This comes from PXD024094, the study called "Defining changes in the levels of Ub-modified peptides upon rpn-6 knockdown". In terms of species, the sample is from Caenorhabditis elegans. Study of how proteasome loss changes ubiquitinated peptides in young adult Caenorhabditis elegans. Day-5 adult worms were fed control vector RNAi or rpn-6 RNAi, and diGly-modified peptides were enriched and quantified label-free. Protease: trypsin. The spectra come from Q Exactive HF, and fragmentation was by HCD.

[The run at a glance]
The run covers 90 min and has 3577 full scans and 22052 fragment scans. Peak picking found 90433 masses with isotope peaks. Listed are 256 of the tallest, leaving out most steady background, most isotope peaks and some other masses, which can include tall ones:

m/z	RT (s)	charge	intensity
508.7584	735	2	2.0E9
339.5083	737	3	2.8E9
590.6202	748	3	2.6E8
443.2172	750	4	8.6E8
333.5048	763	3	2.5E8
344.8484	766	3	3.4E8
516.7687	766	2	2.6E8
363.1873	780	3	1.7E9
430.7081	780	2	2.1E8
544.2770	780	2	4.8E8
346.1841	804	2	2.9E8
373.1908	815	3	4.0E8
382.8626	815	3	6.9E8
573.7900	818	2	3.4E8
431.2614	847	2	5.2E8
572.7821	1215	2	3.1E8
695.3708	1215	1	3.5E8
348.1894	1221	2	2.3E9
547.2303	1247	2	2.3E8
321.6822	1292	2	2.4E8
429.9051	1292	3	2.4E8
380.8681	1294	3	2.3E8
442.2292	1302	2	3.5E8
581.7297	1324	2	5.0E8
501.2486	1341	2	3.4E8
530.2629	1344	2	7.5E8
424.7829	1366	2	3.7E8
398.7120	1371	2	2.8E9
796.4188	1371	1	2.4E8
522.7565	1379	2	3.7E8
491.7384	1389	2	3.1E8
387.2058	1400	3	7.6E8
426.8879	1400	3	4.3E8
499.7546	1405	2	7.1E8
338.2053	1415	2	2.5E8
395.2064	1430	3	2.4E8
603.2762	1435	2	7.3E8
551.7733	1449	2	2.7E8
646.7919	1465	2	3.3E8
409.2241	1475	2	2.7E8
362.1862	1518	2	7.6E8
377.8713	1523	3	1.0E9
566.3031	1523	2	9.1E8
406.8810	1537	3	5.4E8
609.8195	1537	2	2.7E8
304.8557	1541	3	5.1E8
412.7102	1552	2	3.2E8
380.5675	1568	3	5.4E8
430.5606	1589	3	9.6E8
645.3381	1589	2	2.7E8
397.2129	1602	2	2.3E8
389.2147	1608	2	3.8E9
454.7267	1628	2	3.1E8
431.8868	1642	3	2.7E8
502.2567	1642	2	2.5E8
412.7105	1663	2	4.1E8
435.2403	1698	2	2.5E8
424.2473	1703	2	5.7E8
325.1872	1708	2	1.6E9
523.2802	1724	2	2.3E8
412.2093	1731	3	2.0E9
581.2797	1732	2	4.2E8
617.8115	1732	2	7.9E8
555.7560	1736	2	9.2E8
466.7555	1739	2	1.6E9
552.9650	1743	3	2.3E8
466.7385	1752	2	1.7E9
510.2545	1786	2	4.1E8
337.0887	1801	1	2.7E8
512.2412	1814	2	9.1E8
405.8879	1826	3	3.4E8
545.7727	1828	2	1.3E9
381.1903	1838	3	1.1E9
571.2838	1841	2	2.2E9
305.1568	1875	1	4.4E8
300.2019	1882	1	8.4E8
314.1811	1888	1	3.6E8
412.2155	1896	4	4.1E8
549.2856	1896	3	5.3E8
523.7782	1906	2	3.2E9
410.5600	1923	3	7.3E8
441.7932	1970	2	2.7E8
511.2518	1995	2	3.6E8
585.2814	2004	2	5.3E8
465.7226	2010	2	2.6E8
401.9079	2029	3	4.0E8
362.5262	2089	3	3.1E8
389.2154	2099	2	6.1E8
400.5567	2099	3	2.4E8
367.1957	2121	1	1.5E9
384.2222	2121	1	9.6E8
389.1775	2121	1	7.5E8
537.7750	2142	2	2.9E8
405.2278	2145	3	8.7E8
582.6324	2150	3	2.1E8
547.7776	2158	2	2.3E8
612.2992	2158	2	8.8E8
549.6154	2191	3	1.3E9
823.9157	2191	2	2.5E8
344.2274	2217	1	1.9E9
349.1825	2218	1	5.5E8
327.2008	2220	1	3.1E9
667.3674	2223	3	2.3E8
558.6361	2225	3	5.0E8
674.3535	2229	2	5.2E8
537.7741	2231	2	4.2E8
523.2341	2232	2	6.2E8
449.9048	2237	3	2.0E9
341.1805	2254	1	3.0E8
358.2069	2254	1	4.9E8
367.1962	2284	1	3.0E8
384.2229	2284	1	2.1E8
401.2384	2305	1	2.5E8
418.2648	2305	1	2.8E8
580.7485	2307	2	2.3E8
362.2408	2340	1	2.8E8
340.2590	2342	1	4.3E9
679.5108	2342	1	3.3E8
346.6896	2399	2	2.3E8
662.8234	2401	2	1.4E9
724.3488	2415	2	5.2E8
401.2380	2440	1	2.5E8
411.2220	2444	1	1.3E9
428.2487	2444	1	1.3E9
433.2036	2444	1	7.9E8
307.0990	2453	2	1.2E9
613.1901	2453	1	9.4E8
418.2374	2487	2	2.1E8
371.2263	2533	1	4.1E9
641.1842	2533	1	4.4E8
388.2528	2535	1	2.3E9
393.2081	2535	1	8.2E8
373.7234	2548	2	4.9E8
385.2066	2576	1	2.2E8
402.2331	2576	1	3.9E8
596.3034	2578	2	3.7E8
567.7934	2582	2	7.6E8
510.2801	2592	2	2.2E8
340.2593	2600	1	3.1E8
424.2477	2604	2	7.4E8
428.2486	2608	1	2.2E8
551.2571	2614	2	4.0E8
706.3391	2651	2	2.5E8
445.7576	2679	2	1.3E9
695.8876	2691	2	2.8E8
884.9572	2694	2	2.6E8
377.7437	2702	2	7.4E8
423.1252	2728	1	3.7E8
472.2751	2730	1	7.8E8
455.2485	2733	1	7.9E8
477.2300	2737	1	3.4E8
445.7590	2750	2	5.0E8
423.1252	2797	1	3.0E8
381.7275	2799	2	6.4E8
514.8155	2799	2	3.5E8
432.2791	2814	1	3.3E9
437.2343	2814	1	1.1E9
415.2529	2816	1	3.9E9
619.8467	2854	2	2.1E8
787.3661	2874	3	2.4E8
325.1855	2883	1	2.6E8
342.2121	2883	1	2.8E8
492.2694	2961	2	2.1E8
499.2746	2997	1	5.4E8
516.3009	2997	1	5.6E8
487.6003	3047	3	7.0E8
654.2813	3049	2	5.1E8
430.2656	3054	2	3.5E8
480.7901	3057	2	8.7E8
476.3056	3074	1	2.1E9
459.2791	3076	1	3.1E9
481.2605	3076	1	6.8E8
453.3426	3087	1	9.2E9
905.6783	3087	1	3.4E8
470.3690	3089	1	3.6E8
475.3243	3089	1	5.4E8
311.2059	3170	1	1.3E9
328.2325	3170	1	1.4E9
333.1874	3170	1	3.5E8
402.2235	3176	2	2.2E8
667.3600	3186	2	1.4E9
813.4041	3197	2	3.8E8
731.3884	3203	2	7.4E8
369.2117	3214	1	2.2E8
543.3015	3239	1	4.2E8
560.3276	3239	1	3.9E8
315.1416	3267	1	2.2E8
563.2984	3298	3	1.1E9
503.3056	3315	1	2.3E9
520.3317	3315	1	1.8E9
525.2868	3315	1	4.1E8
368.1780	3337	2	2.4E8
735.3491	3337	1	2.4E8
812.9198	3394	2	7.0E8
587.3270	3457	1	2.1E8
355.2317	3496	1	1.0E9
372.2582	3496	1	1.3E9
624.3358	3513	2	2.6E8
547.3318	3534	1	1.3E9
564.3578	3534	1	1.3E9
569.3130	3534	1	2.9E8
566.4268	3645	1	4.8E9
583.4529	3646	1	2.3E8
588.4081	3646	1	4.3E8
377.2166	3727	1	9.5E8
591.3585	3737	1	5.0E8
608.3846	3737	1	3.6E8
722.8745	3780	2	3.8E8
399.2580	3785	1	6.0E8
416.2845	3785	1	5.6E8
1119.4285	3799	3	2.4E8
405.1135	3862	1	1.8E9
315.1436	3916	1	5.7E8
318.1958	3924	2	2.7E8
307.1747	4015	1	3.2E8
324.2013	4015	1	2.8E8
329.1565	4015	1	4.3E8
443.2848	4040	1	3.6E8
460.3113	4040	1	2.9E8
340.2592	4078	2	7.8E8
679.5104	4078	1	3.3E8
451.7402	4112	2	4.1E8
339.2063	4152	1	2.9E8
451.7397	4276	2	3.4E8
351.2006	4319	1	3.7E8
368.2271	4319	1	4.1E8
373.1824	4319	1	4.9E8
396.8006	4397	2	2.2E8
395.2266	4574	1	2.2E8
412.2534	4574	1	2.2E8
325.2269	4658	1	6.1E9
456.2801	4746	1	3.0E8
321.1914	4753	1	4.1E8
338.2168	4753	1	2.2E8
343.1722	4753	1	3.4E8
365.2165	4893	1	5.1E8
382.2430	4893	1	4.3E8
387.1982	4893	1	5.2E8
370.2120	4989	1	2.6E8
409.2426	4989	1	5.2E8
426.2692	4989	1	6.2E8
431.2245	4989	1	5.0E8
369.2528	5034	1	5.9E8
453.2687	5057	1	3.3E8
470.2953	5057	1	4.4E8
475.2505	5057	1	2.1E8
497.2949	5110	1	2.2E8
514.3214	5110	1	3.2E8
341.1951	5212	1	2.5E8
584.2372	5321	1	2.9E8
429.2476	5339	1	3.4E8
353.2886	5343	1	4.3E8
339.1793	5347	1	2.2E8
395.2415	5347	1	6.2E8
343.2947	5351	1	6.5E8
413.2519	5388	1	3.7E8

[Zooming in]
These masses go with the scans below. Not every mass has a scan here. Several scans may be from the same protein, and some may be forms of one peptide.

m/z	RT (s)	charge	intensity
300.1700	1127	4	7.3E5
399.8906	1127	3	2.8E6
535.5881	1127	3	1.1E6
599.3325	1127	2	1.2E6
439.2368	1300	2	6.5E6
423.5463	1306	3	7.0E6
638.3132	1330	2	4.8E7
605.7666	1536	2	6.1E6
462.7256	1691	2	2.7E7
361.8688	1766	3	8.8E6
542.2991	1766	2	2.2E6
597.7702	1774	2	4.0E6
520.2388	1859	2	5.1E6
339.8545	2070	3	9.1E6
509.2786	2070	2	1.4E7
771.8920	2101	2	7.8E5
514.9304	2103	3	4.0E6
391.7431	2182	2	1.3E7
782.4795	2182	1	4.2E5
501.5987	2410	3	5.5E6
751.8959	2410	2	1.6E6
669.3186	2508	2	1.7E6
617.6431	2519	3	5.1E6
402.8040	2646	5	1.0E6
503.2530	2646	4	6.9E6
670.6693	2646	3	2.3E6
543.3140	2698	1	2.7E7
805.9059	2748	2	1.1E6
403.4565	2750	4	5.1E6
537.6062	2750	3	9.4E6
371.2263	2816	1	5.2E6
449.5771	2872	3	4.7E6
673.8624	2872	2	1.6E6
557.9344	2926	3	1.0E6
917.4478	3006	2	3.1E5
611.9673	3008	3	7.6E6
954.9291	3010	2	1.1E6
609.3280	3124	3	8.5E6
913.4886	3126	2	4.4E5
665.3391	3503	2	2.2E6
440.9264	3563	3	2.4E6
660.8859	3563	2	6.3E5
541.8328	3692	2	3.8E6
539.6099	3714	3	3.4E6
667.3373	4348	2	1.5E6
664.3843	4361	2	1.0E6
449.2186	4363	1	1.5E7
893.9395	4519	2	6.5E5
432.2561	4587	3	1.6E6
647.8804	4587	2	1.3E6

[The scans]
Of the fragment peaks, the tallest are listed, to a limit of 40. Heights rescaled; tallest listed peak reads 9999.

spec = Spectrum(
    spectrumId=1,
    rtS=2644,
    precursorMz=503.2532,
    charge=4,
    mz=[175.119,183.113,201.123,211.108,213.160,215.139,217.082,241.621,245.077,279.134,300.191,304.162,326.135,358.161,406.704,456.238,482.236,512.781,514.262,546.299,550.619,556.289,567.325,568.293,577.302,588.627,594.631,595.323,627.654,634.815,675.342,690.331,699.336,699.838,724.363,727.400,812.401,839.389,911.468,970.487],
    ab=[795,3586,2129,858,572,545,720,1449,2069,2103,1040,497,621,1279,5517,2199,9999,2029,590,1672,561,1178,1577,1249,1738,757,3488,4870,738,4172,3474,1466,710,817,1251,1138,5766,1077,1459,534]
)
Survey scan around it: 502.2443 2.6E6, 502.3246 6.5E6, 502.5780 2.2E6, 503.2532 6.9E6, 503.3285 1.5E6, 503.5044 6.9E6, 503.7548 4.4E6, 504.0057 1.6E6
Peak identities: 482.236: b4-18; 812.401: y5; 406.704: y5^2; 595.323: b5-18; 634.815: y9^2; 594.631: y13^3; 675.342: y4; 456.238: y6^2; 201.123: a2; 245.077: internal-ED; 512.781: y7^2; 577.302: y8^2; 546.299: y3; 690.331: y10-18^2; 911.468: y6; 241.621: b4-18^2; 358.161: internal-LED; 724.363: b6-18; 568.293: y8-18^2; 556.289: y12^3; 839.389: b7-18; 211.108: b2-18; 699.838: y10^2 13C; 175.119: y1; 627.654: y14^3; 217.082: internal-ED-28; 699.336: y10^2; 326.135: b3-18; 514.262: internal-DRLE; 213.160: internal-LV; 304.162: y2
Top candidate: EVDRLEDELVHEK(+114.04)ER (99%)

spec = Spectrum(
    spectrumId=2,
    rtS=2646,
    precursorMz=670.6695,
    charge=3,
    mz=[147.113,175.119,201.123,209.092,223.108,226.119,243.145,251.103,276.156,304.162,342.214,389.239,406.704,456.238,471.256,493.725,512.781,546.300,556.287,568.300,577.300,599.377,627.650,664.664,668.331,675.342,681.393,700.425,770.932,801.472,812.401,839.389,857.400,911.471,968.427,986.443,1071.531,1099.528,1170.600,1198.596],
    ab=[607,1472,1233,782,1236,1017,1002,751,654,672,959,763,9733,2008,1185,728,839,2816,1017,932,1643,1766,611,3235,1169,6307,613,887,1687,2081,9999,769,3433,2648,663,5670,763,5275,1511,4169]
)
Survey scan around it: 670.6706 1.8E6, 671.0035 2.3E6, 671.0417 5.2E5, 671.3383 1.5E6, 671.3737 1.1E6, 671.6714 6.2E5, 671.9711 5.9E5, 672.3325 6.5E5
Same neutral mass as scan 1, in a different charge state and at about the same time. The peaks in common include that scan's y5, y5^2, y6, y6^2, y7^2, y8^2, y12^3 and y14^3.
Peak identities: 812.401: y5; 406.704: y5^2; 675.342: y4; 986.443: b8; 1099.528: b9; 1198.596: b10; 857.400: b7; 664.664: prec-18^3; 546.300: y3; 911.471: y6; 456.238: y6^2; 577.300: y8^2; 1170.600: a10; 175.119: y1; 201.123: a2; 668.331: b11^2; 556.287: y12^3; 568.300: y8-18^2; 512.781: y7^2; 839.389: b7-18; 1071.531: a9; 493.725: b8^2; 304.162: y2; 968.427: b8-18; 627.650: y14^3
Top candidate: EVDRLEDELVHEK(+114.04)ER (99%)

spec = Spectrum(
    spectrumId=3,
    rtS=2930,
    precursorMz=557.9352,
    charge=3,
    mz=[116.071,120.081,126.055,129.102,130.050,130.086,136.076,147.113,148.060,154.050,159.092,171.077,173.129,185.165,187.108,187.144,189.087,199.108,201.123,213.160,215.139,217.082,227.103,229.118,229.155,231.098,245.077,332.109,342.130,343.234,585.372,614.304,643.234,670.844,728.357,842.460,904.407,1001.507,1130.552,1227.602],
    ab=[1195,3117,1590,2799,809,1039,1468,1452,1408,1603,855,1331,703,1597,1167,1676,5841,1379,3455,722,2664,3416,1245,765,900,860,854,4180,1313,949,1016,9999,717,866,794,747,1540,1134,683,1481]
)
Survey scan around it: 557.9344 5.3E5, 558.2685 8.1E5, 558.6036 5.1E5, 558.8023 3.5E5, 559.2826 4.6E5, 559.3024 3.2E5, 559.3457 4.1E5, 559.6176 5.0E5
Peak identities: 614.304: y10^2; 189.087: a2; 332.109: b3; 201.123: internal-DI-28; 217.082: b2; 129.102: y1-18; 1227.602: y10; 147.113: y1; 199.108: internal-PE-28; 342.130: internal-PED; 227.103: internal-PE; 1001.507: y8; 130.086: y1-17; 585.372: y5; 343.234: y3; 229.155: y2-17; 670.844: y11^2; 159.092: W immonium; 245.077: internal-ED; 728.357: y12^2; 229.118: internal-DI; 643.234: internal-PEDWD; 1130.552: y9
Top candidate: SEDIPEDWDKNPVK (99%)

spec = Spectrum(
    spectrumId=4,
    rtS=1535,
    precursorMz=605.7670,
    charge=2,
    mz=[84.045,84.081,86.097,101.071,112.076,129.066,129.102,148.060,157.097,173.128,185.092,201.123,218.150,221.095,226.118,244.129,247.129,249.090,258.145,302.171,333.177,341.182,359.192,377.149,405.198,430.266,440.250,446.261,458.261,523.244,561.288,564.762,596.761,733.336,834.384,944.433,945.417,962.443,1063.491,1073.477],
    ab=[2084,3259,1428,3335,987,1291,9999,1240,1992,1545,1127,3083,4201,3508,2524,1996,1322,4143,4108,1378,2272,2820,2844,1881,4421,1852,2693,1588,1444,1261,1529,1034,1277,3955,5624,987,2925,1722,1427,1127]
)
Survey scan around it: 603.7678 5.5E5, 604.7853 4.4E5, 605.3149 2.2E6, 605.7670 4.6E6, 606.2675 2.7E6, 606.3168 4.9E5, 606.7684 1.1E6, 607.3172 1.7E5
Peak identities: 834.384: y8; 218.150: y2; 249.090: b2; 733.336: y7; 221.095: a2; 101.071: Q immonium; 84.081: K-17 immonium; 201.123: y2-17; 945.417: y9-17; 333.177: y3; 84.045: Q-17 immonium; 244.129: internal-DK; 377.149: b3; 962.443: y9; 446.261: y4; 561.288: y5; 86.097: L/I immonium; 1063.491: y10; 596.761: prec-18^2; 523.244: y10-18^2; 185.092: b2-64; 944.433: y9-18
Top candidate: M(+15.99)TQTGDDLDKA (99%)

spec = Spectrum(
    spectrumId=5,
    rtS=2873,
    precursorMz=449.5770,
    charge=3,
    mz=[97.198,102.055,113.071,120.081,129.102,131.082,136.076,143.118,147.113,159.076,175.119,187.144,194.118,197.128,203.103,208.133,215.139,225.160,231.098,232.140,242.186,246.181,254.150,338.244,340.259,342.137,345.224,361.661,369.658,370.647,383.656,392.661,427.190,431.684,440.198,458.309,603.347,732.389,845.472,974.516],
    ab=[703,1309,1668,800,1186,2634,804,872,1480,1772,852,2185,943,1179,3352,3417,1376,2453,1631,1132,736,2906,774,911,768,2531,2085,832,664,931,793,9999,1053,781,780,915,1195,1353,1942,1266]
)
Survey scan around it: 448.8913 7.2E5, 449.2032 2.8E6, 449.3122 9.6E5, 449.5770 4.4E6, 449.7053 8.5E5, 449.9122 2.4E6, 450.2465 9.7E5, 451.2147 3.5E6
Peak identities: 246.181: y2; 131.082: a2; 845.472: y6; 159.076: b2; 147.113: y1; 732.389: y5; 102.055: E immonium; 974.516: y7; 603.347: y4; 129.102: y1-18; 254.150: b3-18
Top candidate: GTLTELEK(+114.04)DVK (99%)

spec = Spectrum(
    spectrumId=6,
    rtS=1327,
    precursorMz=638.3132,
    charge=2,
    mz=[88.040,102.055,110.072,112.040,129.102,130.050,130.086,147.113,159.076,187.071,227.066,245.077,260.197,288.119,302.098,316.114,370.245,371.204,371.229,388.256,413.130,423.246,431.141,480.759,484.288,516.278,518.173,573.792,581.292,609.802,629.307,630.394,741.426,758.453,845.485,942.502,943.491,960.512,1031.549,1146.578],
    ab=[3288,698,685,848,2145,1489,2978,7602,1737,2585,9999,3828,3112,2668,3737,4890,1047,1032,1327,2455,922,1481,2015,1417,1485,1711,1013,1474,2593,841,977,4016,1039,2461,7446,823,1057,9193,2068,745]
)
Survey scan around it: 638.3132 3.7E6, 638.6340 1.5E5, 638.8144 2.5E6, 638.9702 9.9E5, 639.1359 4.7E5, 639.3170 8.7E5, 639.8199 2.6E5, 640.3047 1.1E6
Peak identities: 227.066: b2-18; 960.512: y7; 147.113: y1; 845.485: y6; 316.114: b3; 630.394: y4; 245.077: b2; 302.098: internal-DAD; 88.040: D immonium; 260.197: y2; 130.086: y1-17; 288.119: a3; 187.071: internal-DA; 758.453: y5; 388.256: y3; 129.102: y1-18; 1031.549: y8; 431.141: b4; 159.076: internal-DA-28; 516.278: y8^2; 130.050: b1; 484.288: internal-K(+114.04)QI; 423.246: y6^2; 573.792: y9^2; 480.759: y7^2; 371.229: y3-17; 943.491: y7-17; 370.245: y3-18; 741.426: y5-17; 371.204: internal-QK(+114.04); 518.173: b5; 629.307: prec-18^2; 413.130: b4-18; 942.502: y7-18; 1146.578: y9; 102.055: a1
Top candidate: (+42.01)-SDADSQK(+114.04)QIK (99%)

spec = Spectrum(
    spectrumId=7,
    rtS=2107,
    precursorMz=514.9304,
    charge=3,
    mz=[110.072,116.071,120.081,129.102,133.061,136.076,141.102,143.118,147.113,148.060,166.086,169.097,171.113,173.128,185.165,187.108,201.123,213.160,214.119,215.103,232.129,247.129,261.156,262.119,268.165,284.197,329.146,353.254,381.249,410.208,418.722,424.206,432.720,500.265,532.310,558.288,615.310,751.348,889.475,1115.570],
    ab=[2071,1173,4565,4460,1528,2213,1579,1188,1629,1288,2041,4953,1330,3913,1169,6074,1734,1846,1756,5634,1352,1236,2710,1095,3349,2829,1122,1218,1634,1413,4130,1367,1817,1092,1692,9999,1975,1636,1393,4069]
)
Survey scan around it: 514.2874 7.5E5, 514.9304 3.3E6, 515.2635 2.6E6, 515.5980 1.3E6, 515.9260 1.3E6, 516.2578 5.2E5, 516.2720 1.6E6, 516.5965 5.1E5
Peak identities: 558.288: y9^2; 187.108: a2; 215.103: b2; 129.102: y1-18; 1115.570: y9; 261.156: y2; 615.310: y10^2; 532.310: y5; 147.113: y1; 889.475: y7; 329.146: internal-DVN
Top candidate: VDVNPEDK(+114.04)SALNK (99%)

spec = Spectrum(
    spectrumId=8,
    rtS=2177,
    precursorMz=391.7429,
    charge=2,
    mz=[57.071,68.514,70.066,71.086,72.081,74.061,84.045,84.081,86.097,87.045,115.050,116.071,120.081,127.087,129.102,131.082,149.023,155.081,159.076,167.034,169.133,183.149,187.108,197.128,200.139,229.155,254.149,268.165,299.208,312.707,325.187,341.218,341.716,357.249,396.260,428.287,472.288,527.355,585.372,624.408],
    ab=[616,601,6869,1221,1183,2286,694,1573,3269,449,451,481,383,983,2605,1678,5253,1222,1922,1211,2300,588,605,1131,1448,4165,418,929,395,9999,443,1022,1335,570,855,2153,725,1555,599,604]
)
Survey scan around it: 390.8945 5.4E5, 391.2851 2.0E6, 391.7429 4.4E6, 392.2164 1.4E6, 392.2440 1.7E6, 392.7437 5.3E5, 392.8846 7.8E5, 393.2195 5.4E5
Peak identities: 312.707: y6^2; 70.066: P immonium; 229.155: y2; 86.097: L/I immonium; 169.133: internal-PV-28; 74.061: a1; 428.287: y4; 159.076: b2; 131.082: a2; 84.081: K-17 immonium; 527.355: y5; 200.139: internal-AK; 155.081: internal-GP; 72.081: V immonium; 197.128: internal-PV; 341.218: y7^2; 127.087: internal-GP-28; 268.165: internal-PVA; 396.260: internal-PVAK; 624.408: y6; 357.249: y3; 325.187: internal-GPVA; 254.149: internal-GPV; 299.208: internal-VAK
Top candidate: TGPVAKPL (99%)

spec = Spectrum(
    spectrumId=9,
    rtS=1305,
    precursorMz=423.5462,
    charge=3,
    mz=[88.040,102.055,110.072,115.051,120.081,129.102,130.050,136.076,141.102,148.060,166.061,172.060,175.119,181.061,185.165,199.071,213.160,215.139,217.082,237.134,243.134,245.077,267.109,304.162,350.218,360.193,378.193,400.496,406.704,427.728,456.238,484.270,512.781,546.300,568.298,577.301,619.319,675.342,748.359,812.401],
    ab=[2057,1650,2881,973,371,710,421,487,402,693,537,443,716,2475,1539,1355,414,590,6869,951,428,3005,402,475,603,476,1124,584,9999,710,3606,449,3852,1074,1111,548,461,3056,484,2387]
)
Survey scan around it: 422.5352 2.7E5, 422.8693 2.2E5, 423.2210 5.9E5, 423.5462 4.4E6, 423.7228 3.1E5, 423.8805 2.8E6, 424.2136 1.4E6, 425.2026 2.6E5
Against scan 1, the neutral mass is about 741.37 Da lighter. Recurring here: that scan's y2, y3, y4, y5, y5^2, y6^2, y7^2 and y8^2.
Peak identities: 406.704: y5^2; 217.082: a2; 512.781: y7^2; 456.238: y6^2; 675.342: y4; 245.077: b2; 110.072: H immonium; 812.401: y5; 88.040: a1; 102.055: E immonium; 185.165: internal-LV-28; 568.298: y8-18^2; 546.300: y3; 237.134: internal-VH; 175.119: y1; 350.218: internal-LVH; 215.139: internal-EL-28; 577.301: y8^2; 304.162: y2; 243.134: internal-EL; 213.160: internal-LV; 267.109: internal-HE
Top candidate: DELVHEK(+114.04)ER (99%)

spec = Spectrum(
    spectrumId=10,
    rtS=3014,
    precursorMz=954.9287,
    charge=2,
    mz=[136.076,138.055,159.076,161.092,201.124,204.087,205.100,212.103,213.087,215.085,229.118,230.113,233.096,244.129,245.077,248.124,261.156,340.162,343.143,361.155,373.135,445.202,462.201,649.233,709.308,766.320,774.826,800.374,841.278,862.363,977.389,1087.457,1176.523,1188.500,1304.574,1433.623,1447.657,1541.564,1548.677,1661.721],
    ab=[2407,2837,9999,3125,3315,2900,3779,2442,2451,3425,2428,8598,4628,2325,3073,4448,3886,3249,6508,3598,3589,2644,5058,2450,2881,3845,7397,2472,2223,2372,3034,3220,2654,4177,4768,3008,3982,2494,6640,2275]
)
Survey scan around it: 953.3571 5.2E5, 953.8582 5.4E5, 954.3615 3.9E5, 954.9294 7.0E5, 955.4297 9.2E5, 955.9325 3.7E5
Peak identities: 159.076: internal-TG; 230.113: y3-18; 774.826: b14^2; 343.143: b3-18; 462.201: b4; 1304.574: b12; 233.096: b2; 248.124: y3; 1447.657: y14; 766.320: b14-17^2; 205.100: a2; 361.155: b3; 373.135: internal-QED; 215.085: b2-18; 201.124: internal-LS; 161.092: y2; 245.077: internal-ED; 977.389: b9; 1433.623: b13; 1176.523: b11; 229.118: internal-DL; 862.363: b8; 244.129: internal-DK; 1661.721: b15
Top candidate: MTQTGDDLDKAQEDLSAA (99%)

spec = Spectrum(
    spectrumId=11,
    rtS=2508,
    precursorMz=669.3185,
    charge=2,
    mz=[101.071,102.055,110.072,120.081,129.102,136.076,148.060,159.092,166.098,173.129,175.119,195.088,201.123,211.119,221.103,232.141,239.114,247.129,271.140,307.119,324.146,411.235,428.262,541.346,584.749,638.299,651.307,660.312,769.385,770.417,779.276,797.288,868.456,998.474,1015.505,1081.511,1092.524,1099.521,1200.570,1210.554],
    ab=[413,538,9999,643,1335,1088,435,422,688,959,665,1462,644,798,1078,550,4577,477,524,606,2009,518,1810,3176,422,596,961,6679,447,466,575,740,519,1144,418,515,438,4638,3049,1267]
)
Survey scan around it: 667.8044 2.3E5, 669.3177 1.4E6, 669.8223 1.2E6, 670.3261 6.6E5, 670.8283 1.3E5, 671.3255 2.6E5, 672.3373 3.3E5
Peak identities: 110.072: H immonium; 660.312: prec-18^2; 1099.521: y9; 239.114: b2; 541.346: y5; 1200.570: y10; 428.262: y4; 998.474: y8; 221.103: b2-18; 211.119: a2; 797.288: b6; 175.119: y1; 779.276: b6-18; 232.141: y2; 411.235: y4-17; 1081.511: y9-18; 770.417: y7
Top candidate: HTTC(+125.05)NDLPVGR (99%)

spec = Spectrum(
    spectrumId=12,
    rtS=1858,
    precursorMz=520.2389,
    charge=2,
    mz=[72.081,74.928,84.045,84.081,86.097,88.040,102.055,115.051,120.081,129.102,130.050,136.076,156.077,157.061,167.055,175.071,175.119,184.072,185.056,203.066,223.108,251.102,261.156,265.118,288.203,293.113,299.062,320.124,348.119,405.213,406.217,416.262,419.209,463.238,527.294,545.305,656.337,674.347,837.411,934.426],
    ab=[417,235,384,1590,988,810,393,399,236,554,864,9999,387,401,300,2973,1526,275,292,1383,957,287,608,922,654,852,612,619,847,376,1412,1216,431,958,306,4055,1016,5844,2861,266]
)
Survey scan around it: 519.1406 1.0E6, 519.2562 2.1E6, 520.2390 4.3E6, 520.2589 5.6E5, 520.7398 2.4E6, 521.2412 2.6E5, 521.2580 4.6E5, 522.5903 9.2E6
Peak identities: 136.076: Y immonium; 674.347: y5; 545.305: y4; 175.071: a2; 837.411: y6; 175.119: y1; 203.066: b2; 416.262: y3; 656.337: y5-18; 86.097: L/I immonium; 223.108: internal-SY-28; 265.118: internal-YE-28; 293.113: internal-YE; 348.119: b3-18; 88.040: a1; 288.203: y2; 419.209: y6^2; 102.055: E immonium; 84.045: E-18 immonium; 527.294: y4-18; 185.056: b2-18; 251.102: internal-SY
Top candidate: DSYEEQIR (99%)

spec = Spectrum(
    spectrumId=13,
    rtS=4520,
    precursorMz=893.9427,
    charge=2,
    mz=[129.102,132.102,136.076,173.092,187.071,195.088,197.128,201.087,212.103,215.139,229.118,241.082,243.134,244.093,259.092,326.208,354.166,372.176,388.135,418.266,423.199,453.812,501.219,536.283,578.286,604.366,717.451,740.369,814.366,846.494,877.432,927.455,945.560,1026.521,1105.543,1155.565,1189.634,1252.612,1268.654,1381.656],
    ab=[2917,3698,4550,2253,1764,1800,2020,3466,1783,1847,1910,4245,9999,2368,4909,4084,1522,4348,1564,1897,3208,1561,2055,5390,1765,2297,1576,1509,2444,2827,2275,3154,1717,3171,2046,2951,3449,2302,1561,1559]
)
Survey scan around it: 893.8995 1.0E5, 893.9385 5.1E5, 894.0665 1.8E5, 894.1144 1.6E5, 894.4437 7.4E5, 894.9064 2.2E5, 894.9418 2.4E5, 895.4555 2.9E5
Peak identities: 243.134: y2-18; 372.176: y3-18; 132.102: y1; 201.087: b2; 1026.521: b9; 927.455: b8; 1155.565: b10; 814.366: b7; 173.092: a2; 501.219: y4-18; 578.286: b10^2; 388.135: internal-EEE; 1268.654: b11
Top candidate: AEAGENK(+114.04)IVELEEEL (99%)

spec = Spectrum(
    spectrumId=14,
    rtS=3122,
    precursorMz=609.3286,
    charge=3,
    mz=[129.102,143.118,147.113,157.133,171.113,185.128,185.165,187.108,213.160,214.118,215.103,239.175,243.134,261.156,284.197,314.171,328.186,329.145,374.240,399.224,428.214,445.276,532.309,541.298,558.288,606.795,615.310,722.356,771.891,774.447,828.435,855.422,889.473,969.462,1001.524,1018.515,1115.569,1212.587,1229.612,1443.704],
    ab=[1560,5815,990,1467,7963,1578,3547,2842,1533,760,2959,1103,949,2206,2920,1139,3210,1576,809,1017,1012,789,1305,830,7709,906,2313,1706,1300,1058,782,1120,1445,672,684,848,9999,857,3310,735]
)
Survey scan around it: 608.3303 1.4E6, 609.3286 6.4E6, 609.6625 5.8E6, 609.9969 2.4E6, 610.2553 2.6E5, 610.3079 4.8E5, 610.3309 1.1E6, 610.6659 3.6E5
Against scan 7, the neutral mass is about 283.19 Da heavier. Shared peaks include that scan's y1, y2, y5, y7, y9, y9^2 and y10^2.
Peak identities: 1115.569: y9; 171.113: b2; 558.288: y9^2; 143.118: a2; 185.165: internal-LV-28; 1229.612: y10; 328.186: internal-LVD; 215.103: internal-VD; 284.197: b3; 187.108: internal-VD-28; 615.310: y10^2; 261.156: y2; 722.356: y12^2; 185.128: internal-AL; 329.145: internal-DVN; 129.102: y1-18; 213.160: internal-LV; 157.133: internal-AL-28; 889.473: y7; 532.309: y5; 771.891: y13^2; 314.171: internal-VDV; 774.447: y6; 399.224: internal-ALVD; 428.214: internal-VDVN; 147.113: y1; 606.795: y10-17^2; 1212.587: y10-17; 1018.515: y8; 374.240: y3; 445.276: y4; 828.435: y14^2; 214.118: internal-VN; 1443.704: y12
Top candidate: VALVDVNPEDK(+114.04)SALNK (99%)

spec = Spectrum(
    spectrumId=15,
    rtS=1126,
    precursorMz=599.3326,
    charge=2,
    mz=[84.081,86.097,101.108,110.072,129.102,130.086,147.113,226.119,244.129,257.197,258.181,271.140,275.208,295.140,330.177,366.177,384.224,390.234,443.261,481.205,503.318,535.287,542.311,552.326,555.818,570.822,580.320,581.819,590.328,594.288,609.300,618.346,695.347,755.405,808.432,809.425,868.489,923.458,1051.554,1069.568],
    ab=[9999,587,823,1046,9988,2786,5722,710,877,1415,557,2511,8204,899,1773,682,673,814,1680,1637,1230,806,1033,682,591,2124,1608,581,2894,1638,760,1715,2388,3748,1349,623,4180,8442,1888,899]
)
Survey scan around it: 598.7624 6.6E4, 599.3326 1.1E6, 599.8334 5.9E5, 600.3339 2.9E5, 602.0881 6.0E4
Peak identities: 84.081: K-17 immonium; 129.102: y1-18; 923.458: b7; 275.208: y2; 147.113: y1; 868.489: y7; 755.405: y6; 590.328: prec-18^2; 130.086: y1-17; 695.347: b5; 1051.554: b8; 330.177: b2; 618.346: y5; 443.261: b3; 481.205: internal-HDLD; 580.320: b4; 257.197: y2-18; 808.432: b6; 503.318: y4; 110.072: H immonium; 244.129: internal-DK; 101.108: K immonium; 390.234: y3; 366.177: internal-LHD; 552.326: a4; 555.818: y8^2; 86.097: L/I immonium; 258.181: y2-17
Top candidate: SK(+114.04)LHDLDKK (99%)

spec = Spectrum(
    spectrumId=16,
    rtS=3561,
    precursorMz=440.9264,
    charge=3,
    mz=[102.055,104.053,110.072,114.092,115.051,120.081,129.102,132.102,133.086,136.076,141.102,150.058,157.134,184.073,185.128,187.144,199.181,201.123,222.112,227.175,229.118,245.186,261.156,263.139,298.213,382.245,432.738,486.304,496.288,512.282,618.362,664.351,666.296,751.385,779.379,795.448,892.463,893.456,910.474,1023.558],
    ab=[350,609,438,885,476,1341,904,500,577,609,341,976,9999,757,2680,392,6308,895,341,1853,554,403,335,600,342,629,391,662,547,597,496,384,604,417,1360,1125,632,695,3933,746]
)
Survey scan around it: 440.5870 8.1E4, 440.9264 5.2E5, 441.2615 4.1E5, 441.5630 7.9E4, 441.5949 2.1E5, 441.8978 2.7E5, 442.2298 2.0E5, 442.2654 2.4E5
Peak identities: 157.134: a2; 910.474: y7; 185.128: b2; 227.175: y2-18; 795.448: y6; 201.123: internal-ID-28; 114.092: y1-18; 1023.558: y8; 892.463: y7-18; 382.245: y3; 512.282: y8^2; 229.118: internal-ID; 496.288: y4; 132.102: y1; 110.072: H immonium; 245.186: y2; 298.213: b3
Top candidate: AIIIDGK(+114.04)NHLL (99%)

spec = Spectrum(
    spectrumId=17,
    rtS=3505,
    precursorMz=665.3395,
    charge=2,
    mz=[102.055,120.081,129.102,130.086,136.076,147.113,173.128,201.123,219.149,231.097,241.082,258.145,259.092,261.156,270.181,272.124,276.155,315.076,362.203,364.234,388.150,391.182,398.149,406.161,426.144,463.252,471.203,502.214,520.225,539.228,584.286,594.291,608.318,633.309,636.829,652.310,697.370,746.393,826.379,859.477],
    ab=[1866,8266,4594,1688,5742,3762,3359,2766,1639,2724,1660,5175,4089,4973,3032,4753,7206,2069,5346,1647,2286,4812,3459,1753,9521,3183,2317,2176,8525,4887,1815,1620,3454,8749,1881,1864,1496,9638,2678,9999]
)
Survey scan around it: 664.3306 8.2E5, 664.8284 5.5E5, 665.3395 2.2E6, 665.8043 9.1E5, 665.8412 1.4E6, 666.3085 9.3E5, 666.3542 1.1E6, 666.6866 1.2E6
Peak identities: 859.477: y7; 746.393: y6; 633.309: y5; 520.225: y4; 276.155: y2; 258.145: y2-18; 391.182: y3; 129.102: y1-18; 147.113: y1; 471.203: b2; 502.214: y4-18; 102.055: E immonium; 584.286: b3; 130.086: y1-17; 697.370: b4
Top candidate: C(+125.05)K(+114.04)LLIEDEK (99%)

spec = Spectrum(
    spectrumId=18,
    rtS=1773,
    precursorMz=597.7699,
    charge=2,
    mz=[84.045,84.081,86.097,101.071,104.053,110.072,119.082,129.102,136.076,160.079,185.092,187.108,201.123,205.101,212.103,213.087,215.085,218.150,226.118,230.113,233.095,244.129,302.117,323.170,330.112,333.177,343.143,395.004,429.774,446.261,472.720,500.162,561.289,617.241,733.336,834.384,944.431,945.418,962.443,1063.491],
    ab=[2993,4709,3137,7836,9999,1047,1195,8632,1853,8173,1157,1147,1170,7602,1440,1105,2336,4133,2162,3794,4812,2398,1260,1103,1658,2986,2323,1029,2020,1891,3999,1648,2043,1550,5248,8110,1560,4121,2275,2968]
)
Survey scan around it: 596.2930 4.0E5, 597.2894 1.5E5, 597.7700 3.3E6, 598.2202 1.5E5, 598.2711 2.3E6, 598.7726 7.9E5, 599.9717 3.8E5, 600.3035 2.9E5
Compared with scan 4, this peptide measures about 15.99 Da lighter. Shared peaks include that scan's y2, y3, y4, y5, y7, y8, y9 and y10. Moved by the same mass: that scan's b2 to 233.095.
Peak identities: 104.053: M immonium; 834.384: y8; 101.071: Q immonium; 205.101: a2; 733.336: y7; 233.095: b2; 84.081: K-17 immonium; 218.150: y2; 945.418: y9-17; 472.720: y9-18^2; 230.113: internal-TQ; 86.097: L/I immonium; 84.045: Q-17 immonium; 333.177: y3; 1063.491: y10; 244.129: internal-DK; 215.085: b2-18; 343.143: b3-18; 962.443: y9; 561.289: y5; 446.261: y4; 944.431: y9-18; 212.103: internal-TQ-18; 201.123: y2-17
Top candidate: MTQTGDDLDKA (99%)

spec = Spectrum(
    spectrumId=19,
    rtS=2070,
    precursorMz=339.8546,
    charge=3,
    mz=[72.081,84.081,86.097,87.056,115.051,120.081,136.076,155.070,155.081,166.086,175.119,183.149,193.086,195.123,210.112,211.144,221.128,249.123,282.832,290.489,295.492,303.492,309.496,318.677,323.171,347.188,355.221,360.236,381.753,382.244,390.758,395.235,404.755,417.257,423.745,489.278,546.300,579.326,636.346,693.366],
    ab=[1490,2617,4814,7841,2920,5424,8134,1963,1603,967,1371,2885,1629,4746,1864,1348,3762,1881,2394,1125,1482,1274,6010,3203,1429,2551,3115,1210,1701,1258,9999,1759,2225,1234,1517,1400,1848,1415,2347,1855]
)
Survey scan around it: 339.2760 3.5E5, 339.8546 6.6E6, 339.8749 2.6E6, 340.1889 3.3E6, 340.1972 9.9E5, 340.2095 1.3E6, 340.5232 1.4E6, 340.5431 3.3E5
Peak identities: 87.056: a1; 120.081: F immonium; 86.097: L/I immonium; 347.188: y4^2; 693.366: y4; 546.300: y3; 175.119: y1; 417.257: y2
Top candidate: NPLFEK(+114.04)R (95%)

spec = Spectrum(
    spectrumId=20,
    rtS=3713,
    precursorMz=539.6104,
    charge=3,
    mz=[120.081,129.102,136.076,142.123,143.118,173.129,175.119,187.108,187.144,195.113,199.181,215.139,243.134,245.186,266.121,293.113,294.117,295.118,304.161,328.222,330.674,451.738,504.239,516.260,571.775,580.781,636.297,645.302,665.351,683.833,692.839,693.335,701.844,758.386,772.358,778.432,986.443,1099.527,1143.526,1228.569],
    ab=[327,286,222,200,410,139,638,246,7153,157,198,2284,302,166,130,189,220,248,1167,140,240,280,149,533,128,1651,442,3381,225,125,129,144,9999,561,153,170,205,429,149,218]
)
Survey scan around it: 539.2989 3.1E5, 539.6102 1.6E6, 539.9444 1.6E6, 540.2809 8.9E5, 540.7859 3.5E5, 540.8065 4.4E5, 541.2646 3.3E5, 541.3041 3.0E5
Peak identities: 701.844: y11^2; 187.144: a2; 645.302: y10^2; 215.139: b2; 580.781: y9^2; 304.161: y2; 175.119: y1; 758.386: y12^2; 516.260: y8^2; 636.297: y10-18^2; 243.134: internal-LE; 451.738: y7^2; 330.674: y5^2; 772.358: y6-17; 1143.526: y9-17; 504.239: y4; 693.335: y11-17^2; 328.222: b3; 692.839: y11-18^2; 571.775: y9-18^2
Top candidate: TLLEEELERAEER (99%)

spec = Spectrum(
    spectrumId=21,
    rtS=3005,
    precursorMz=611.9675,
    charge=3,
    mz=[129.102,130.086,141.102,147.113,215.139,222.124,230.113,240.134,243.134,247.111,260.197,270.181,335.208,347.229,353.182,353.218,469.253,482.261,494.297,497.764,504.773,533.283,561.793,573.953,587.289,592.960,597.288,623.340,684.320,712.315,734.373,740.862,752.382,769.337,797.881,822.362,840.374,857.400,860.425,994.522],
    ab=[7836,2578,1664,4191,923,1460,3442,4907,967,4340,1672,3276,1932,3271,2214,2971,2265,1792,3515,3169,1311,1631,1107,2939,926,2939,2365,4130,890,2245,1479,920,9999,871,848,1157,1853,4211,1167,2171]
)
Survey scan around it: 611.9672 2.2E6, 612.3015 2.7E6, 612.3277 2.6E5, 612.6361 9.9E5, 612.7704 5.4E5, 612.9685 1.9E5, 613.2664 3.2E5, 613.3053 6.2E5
Peak identities: 752.382: y6; 129.102: y1-18; 240.134: b2; 147.113: y1; 623.340: y5; 494.297: y4; 347.229: y3; 497.764: y7^2; 353.218: b3; 130.086: y1-17; 597.288: b5; 712.315: b6; 994.522: y7; 335.208: b3-18; 840.374: b8; 482.261: b4; 260.197: y2; 533.283: y8^2; 734.373: y6-18; 222.124: b2-18; 822.362: b8-18; 561.793: y9^2; 243.134: internal-LE; 215.139: internal-LE-28; 684.320: a6; 769.337: b7; 797.881: y13^2
Top candidate: (-17.03)-QKLEDDGAK(+114.04)EEFSLK (99%)

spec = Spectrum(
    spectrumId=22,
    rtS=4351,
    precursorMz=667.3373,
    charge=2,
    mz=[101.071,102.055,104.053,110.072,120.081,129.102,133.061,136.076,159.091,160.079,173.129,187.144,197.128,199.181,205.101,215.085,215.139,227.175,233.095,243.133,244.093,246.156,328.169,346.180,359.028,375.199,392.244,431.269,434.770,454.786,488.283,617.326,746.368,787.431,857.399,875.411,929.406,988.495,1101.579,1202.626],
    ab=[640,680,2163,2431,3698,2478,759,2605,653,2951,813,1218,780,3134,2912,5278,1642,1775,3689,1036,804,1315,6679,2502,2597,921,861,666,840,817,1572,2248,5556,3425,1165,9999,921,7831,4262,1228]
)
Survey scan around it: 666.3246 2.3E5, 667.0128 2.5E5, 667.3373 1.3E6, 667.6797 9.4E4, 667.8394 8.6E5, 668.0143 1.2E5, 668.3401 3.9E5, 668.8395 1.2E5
Peak identities: 875.411: y7; 988.495: y8; 328.169: b3-18; 746.368: y6; 215.085: b2-18; 1101.579: y9; 233.095: b2; 199.181: internal-LL-28; 205.101: a2; 346.180: b3; 617.326: y5; 104.053: M immonium; 227.175: internal-LL; 215.139: internal-TL; 488.283: y4; 246.156: y2; 1202.626: y10; 187.144: internal-TL-28; 857.399: y7-18; 243.133: internal-LE; 375.199: y3; 197.128: internal-TL-18; 102.055: E immonium
Top candidate: MTLLEEELERA (99%)

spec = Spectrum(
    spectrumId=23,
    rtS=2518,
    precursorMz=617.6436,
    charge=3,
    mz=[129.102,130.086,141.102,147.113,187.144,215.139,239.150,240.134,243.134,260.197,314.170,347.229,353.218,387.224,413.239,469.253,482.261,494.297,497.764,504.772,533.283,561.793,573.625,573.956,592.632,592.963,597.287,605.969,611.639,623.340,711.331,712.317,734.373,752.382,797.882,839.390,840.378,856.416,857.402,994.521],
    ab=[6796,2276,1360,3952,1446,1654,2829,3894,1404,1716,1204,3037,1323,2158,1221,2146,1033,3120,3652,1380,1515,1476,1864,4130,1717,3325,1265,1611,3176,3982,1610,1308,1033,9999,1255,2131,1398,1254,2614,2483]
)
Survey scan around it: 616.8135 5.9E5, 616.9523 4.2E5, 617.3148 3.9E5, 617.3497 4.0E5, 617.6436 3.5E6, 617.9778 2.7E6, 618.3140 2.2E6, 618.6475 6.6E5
Compared with scan 21, this peptide measures about 17.03 Da heavier. The peaks in common include that scan's y4, y5, y6, y7, y7^2, y8^2, y9^2 and y13^2. Moved by the same mass: scan 21's b8 to 857.402.
Peak identities: 752.382: y6; 129.102: y1-18; 623.340: y5; 147.113: y1; 240.134: b2-17; 497.764: y7^2; 611.639: prec-18^3; 494.297: y4; 347.229: y3; 239.150: b2-18; 857.402: b8; 994.521: y7; 130.086: y1-17; 839.390: b8-18; 260.197: y2; 215.139: internal-LE-28; 711.331: b6-18; 533.283: y8^2; 561.793: y9^2; 243.134: internal-LE; 840.378: b8-17; 353.218: b3-17; 712.317: b6-17; 597.287: b5-17; 797.882: y13^2; 734.373: y6-18; 482.261: b4-17
Top candidate: QKLEDDGAK(+114.04)EEFSLK (99%)

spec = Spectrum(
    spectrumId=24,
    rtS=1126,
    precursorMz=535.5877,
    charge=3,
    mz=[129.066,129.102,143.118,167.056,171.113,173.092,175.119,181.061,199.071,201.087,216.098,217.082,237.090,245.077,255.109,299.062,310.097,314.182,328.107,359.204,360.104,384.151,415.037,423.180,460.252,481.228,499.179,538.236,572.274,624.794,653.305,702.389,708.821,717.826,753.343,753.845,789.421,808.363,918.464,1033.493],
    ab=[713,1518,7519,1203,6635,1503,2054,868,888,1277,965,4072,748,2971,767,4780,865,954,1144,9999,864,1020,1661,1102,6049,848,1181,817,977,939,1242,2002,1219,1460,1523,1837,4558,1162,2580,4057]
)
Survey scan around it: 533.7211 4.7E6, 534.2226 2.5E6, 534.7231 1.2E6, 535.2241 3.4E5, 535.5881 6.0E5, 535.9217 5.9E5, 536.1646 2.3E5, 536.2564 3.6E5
Peak identities: 359.204: y3; 143.118: a2; 171.113: b2; 460.252: y4; 789.421: y6; 217.082: internal-ES; 1033.493: y8; 245.077: internal-DE; 918.464: y7; 175.119: y1; 702.389: y5; 753.845: y13^2 13C; 753.343: y13^2; 173.092: internal-AE-28; 717.826: y12^2; 201.087: internal-AE; 653.305: y11^2; 708.821: y12-18^2; 216.098: internal-SQ; 624.794: y10^2; 199.071: internal-ES-18
Top candidate: VAEGSQDESK(+114.04)TPSR (99%)

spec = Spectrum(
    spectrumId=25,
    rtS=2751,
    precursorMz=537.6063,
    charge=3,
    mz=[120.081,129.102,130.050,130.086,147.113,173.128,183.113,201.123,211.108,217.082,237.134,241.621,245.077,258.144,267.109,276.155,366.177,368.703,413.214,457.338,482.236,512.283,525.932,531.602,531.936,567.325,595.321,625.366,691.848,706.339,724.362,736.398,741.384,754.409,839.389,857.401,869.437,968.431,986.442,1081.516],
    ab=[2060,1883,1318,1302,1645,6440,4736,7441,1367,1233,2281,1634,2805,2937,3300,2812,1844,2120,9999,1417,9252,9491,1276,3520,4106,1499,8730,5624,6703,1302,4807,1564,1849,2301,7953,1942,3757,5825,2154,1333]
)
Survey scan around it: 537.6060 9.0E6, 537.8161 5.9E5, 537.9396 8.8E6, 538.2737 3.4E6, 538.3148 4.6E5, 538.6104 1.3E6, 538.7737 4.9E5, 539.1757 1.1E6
Against scan 1, the neutral mass is about 399.19 Da lighter. Shifted by that mass: that scan's y3 to 147.113 (y1 here), y4 to 276.155 (y2 here), y5 to 413.214 (y3 here), y6 to 512.283 (y4 here).
Peak identities: 413.214: y3; 512.283: y4; 482.236: b4-18; 595.321: b5-18; 839.389: b7-18; 201.123: a2; 691.848: y11^2; 968.431: b8-18; 625.366: y5; 724.362: b6-18; 531.936: prec-18^3 13C; 869.437: y7; 531.602: prec-18^3; 267.109: internal-HE; 258.144: y2-18; 276.155: y2; 245.077: internal-ED; 754.409: y6; 237.134: internal-VH; 986.442: b8; 368.703: y6-18^2; 857.401: b7; 129.102: y1-18; 741.384: y12^2; 366.177: internal-VHE; 147.113: y1; 241.621: b4-18^2; 736.398: y6-18; 211.108: b2-18; 1081.516: b9-18; 130.086: y1-17; 217.082: internal-ED-28
Top candidate: EVDRLEDELVHEK (99%)

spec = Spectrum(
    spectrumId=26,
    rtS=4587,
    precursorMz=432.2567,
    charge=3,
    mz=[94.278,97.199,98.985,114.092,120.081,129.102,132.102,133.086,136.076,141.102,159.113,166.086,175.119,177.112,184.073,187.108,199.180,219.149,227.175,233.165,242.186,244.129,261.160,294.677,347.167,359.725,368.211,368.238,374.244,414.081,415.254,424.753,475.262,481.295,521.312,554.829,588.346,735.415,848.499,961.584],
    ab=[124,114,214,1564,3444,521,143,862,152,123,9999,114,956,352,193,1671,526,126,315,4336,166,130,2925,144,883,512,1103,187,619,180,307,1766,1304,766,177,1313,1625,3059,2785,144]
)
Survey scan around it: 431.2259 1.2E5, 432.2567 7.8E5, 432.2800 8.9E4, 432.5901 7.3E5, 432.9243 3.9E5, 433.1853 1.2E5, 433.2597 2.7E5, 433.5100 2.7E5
Peak identities: 159.113: a2; 233.165: internal-FI-28; 120.081: F immonium; 735.415: y6; 261.160: internal-FI; 848.499: y7; 424.753: y7^2; 187.108: b2; 588.346: y5; 554.829: y9^2; 475.262: y4; 368.211: y6^2; 175.119: y1; 347.167: y3; 481.295: y8^2; 374.244: internal-FII; 199.180: internal-II-28; 227.175: internal-II; 521.312: internal-FIIF; 242.186: internal-LK; 961.584: y8; 294.677: y5^2
Top candidate: SVFIIFLKGDR (99%)

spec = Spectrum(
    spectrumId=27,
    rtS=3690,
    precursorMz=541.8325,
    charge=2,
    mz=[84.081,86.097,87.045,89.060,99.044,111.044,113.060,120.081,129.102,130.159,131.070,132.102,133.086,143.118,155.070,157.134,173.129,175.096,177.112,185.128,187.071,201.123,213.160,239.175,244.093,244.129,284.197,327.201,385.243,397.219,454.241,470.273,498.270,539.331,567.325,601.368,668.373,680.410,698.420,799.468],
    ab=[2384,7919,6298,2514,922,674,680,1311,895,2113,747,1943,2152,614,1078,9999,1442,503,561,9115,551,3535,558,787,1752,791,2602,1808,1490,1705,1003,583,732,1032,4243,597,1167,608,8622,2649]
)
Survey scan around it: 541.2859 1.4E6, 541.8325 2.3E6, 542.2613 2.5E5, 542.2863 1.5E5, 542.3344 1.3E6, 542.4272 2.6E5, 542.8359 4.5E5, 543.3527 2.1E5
Peak identities: nothing assigned
Top candidate: no peptide assigned

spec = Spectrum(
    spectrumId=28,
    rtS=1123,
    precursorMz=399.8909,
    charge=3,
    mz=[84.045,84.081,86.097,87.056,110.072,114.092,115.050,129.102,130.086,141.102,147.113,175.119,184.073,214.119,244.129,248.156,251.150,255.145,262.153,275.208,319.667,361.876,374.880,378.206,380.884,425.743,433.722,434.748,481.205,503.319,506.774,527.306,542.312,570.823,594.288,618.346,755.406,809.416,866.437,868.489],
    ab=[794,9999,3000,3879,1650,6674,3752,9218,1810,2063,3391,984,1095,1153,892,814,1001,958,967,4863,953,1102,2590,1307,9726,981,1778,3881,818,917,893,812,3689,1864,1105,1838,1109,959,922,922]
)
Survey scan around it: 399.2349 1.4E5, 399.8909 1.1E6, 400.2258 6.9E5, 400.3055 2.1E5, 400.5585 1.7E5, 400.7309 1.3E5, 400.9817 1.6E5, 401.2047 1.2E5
The same neutral mass as scan 15, at another charge and at about the same time. The peaks in common include that scan's y1, y2, y4, y5, y6 and y7.
Peak identities: 84.081: K-17 immonium; 129.102: y1-18; 275.208: y2; 434.748: y7^2; 147.113: y1; 86.097: L/I immonium; 618.346: y5; 130.086: y1-17; 110.072: H immonium; 378.206: y6^2; 755.406: y6; 425.743: y7-18^2; 868.489: y7; 503.319: y4; 481.205: internal-HDLD
Top candidate: SK(+114.04)LHDLDKK (99%)

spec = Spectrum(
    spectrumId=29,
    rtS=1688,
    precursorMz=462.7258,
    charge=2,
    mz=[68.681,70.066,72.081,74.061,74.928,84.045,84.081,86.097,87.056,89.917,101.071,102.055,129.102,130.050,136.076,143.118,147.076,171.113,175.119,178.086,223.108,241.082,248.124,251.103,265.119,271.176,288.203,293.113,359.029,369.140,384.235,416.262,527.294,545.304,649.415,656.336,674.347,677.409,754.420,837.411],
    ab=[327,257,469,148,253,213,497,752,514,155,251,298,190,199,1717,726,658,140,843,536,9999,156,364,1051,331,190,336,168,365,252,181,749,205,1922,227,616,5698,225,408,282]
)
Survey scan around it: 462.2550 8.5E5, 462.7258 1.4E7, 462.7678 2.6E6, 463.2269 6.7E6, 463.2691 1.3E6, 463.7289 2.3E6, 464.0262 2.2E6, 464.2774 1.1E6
Against scan 12, this peptide measures about 115.03 Da lighter. The peaks in common include that scan's y1, y2, y3, y4, y5 and y6.
Peak identities: 223.108: a2; 674.347: y5; 545.304: y4; 136.076: Y immonium; 251.103: b2; 175.119: y1; 86.097: L/I immonium; 416.262: y3; 656.336: y5-18; 288.203: y2; 265.119: internal-YE-28; 102.055: E immonium; 837.411: y6; 101.071: Q immonium; 84.045: E-18 immonium; 527.294: y4-18; 271.176: y2-17; 293.113: internal-YE
Top candidate: SYEEQIR (99%)

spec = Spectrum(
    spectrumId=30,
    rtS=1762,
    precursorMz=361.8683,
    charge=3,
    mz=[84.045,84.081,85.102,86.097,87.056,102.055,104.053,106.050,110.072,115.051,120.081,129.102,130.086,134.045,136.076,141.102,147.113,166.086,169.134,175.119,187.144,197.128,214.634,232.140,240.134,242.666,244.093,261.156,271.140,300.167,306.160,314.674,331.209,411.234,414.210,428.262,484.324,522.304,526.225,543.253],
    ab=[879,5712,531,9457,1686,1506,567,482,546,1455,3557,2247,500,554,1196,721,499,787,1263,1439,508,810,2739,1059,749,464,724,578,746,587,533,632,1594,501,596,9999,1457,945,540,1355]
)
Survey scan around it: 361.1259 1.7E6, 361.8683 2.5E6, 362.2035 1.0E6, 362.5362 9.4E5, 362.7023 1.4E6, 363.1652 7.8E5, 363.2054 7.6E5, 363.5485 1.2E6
Peak identities: 428.262: y4; 86.097: L/I immonium; 214.634: y4^2; 87.056: N immonium; 331.209: y3; 102.055: E immonium; 175.119: y1; 543.253: b4; 169.134: internal-PV-28; 232.140: y2; 84.045: E-18 immonium; 197.128: internal-PV; 244.093: internal-NE; 414.210: b3; 300.167: b2; 526.225: b4-17; 411.234: y4-17
Top candidate: GK(+114.04)NELPVGR (99%)

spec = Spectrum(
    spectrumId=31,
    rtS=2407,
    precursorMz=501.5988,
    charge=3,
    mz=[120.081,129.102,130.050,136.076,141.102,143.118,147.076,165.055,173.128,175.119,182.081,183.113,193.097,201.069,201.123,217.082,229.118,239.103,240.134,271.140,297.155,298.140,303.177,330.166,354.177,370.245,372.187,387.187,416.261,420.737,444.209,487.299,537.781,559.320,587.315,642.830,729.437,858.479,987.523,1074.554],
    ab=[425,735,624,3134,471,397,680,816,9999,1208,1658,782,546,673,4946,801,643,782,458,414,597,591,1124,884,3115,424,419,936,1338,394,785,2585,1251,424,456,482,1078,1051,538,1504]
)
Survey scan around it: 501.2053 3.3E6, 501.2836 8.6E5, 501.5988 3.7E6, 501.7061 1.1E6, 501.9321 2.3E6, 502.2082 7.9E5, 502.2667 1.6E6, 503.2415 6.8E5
Peak identities: 173.128: a2; 201.123: b2; 354.177: internal-EK(+114.04)-18; 487.299: y4; 1074.554: y8; 416.261: y3; 537.781: y8^2; 175.119: y1; 303.177: y2; 729.437: y5; 858.479: y6; 330.166: b3; 217.082: internal-SE; 183.113: b2-18; 229.118: internal-EV; 987.523: y7; 642.830: y10-18^2; 587.315: y9^2; 372.187: internal-EK(+114.04); 420.737: y6-18^2
Top candidate: SLEVSEEK(+114.04)ALQR (99%)

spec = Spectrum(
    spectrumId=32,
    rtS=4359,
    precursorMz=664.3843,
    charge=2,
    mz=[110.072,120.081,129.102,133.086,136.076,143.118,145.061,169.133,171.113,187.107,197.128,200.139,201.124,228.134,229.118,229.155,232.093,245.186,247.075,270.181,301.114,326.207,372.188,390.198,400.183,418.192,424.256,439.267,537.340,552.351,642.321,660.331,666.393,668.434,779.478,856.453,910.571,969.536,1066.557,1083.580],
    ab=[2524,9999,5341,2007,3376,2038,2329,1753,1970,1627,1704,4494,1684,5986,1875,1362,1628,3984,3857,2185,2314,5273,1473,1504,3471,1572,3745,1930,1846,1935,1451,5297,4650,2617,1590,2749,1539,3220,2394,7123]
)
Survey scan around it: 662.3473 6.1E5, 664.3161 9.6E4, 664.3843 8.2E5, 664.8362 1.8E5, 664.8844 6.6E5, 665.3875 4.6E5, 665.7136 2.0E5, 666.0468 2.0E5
Peak identities: 1083.580: b10; 660.331: b6; 245.186: y2; 424.256: internal-PVLN; 400.183: b5-18; 969.536: b9; 856.453: b8; 668.434: y6; 1066.557: b10-17; 145.061: b2; 301.114: b4-18; 552.351: internal-K(+114.04)PVL; 439.267: internal-VK(+114.04)P; 537.340: internal-PVLNI; 232.093: b3; 418.192: b5; 910.571: y7; 390.198: a5; 642.321: b6-18
Top candidate: SGSSVK(+114.04)PVLNIL (99%)

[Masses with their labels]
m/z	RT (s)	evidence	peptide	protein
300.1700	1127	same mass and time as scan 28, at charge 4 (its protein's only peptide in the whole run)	SK(+114.04)LHDLDKK	lgg-1 (rests on one peptide)
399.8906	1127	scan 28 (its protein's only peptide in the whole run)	SK(+114.04)LHDLDKK	lgg-1 (rests on one peptide)
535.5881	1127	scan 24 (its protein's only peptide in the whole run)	VAEGSQDESK(+114.04)TPSR	usp-4 (rests on one peptide)
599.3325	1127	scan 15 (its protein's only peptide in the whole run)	SK(+114.04)LHDLDKK	lgg-1 (rests on one peptide)
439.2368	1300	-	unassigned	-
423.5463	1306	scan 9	DELVHEK(+114.04)ER	lev-11
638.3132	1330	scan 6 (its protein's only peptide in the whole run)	(+42.01)-SDADSQK(+114.04)QIK	skr-3 (rests on one peptide)
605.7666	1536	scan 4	M(+15.99)TQTGDDLDKA	lev-11
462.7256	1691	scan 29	SYEEQIR	lev-11
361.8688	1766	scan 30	GK(+114.04)NELPVGR	arrd-1
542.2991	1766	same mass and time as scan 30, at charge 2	GK(+114.04)NELPVGR	arrd-1
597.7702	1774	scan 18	MTQTGDDLDKA	lev-11
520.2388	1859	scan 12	DSYEEQIR	lev-11
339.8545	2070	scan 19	NPLFEK(+114.04)R	rpl-7A
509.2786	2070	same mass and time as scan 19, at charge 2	NPLFEK(+114.04)R	rpl-7A
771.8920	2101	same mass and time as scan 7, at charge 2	VDVNPEDK(+114.04)SALNK	rpl-7A
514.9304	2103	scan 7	VDVNPEDK(+114.04)SALNK	rpl-7A
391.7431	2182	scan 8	TGPVAKPL	pdi-2
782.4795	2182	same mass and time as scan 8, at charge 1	TGPVAKPL	pdi-2
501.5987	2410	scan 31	SLEVSEEK(+114.04)ALQR	lev-11
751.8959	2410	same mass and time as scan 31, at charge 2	SLEVSEEK(+114.04)ALQR	lev-11
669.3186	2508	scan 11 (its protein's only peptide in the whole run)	HTTC(+125.05)NDLPVGR	prdx-3 (rests on one peptide)
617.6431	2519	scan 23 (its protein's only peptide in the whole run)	QKLEDDGAK(+114.04)EEFSLK	Amino acid transporter transmembrane domain-containing protein (Q9N321) (rests on one peptide)
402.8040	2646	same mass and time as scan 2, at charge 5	EVDRLEDELVHEK(+114.04)ER	lev-11
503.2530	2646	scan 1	EVDRLEDELVHEK(+114.04)ER	lev-11
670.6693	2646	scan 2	EVDRLEDELVHEK(+114.04)ER	lev-11
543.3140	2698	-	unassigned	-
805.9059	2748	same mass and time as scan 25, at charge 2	EVDRLEDELVHEK	lev-11
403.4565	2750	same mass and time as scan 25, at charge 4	EVDRLEDELVHEK	lev-11
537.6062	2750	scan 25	EVDRLEDELVHEK	lev-11
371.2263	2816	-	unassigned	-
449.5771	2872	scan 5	GTLTELEK(+114.04)DVK	vha-5
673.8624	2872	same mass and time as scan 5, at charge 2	GTLTELEK(+114.04)DVK	vha-5
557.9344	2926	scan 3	SEDIPEDWDKNPVK	pdi-2
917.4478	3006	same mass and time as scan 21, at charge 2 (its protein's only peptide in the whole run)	(-17.03)-QKLEDDGAK(+114.04)EEFSLK	Amino acid transporter transmembrane domain-containing protein (Q9N321) (rests on one peptide)
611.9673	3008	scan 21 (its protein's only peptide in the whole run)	(-17.03)-QKLEDDGAK(+114.04)EEFSLK	Amino acid transporter transmembrane domain-containing protein (Q9N321) (rests on one peptide)
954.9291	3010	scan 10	MTQTGDDLDKAQEDLSAA	lev-11
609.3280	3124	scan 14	VALVDVNPEDK(+114.04)SALNK	rpl-7A
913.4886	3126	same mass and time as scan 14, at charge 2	VALVDVNPEDK(+114.04)SALNK	rpl-7A
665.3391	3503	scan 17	C(+125.05)K(+114.04)LLIEDEK	ari-1.4
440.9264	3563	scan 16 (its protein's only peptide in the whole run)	AIIIDGK(+114.04)NHLL	rpl-13A (rests on one peptide)
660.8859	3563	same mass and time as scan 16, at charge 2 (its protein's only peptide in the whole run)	AIIIDGK(+114.04)NHLL	rpl-13A (rests on one peptide)
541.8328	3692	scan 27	unassigned	-
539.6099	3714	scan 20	TLLEEELERAEER	lev-11
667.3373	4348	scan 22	MTLLEEELERA	lev-11
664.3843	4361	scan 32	SGSSVK(+114.04)PVLNIL	vha-5
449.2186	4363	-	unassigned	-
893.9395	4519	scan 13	AEAGENK(+114.04)IVELEEEL	lev-11
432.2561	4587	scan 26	SVFIIFLKGDR	vha-5
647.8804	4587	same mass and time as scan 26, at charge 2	SVFIIFLKGDR	vha-5

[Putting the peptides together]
- Scans 1, 2, 4, 9, 10, 12, 13, 18, 20, 22, 25, 29 and 31: 11 peptides of Tropomyosin isoforms a/b/d/f (lev-11, Q22866). These scans cover residues 50-67, 92-105, 183-197, 206-217, 219-226 and 252-266 of its 284 residues.
- Scans 3 and 8: 2 peptides of Protein disulfide-isomerase 2 (pdi-2, Q17770). These scans cover residues 129-136 and 353-366 of its 493 residues.
- Scans 5, 26 and 32: 3 peptides of V-type proton ATPase 116 kDa subunit a 2 (vha-5, G5EEK9). These scans cover residues 101-111, 220-230 and 347-358 of its 873 residues.
- Scans 7, 14 and 19: 3 peptides of Large ribosomal subunit protein eL8 (rpl-7A, Q966C6). These scans cover residues 30-36 and 203-218 of its 265 residues.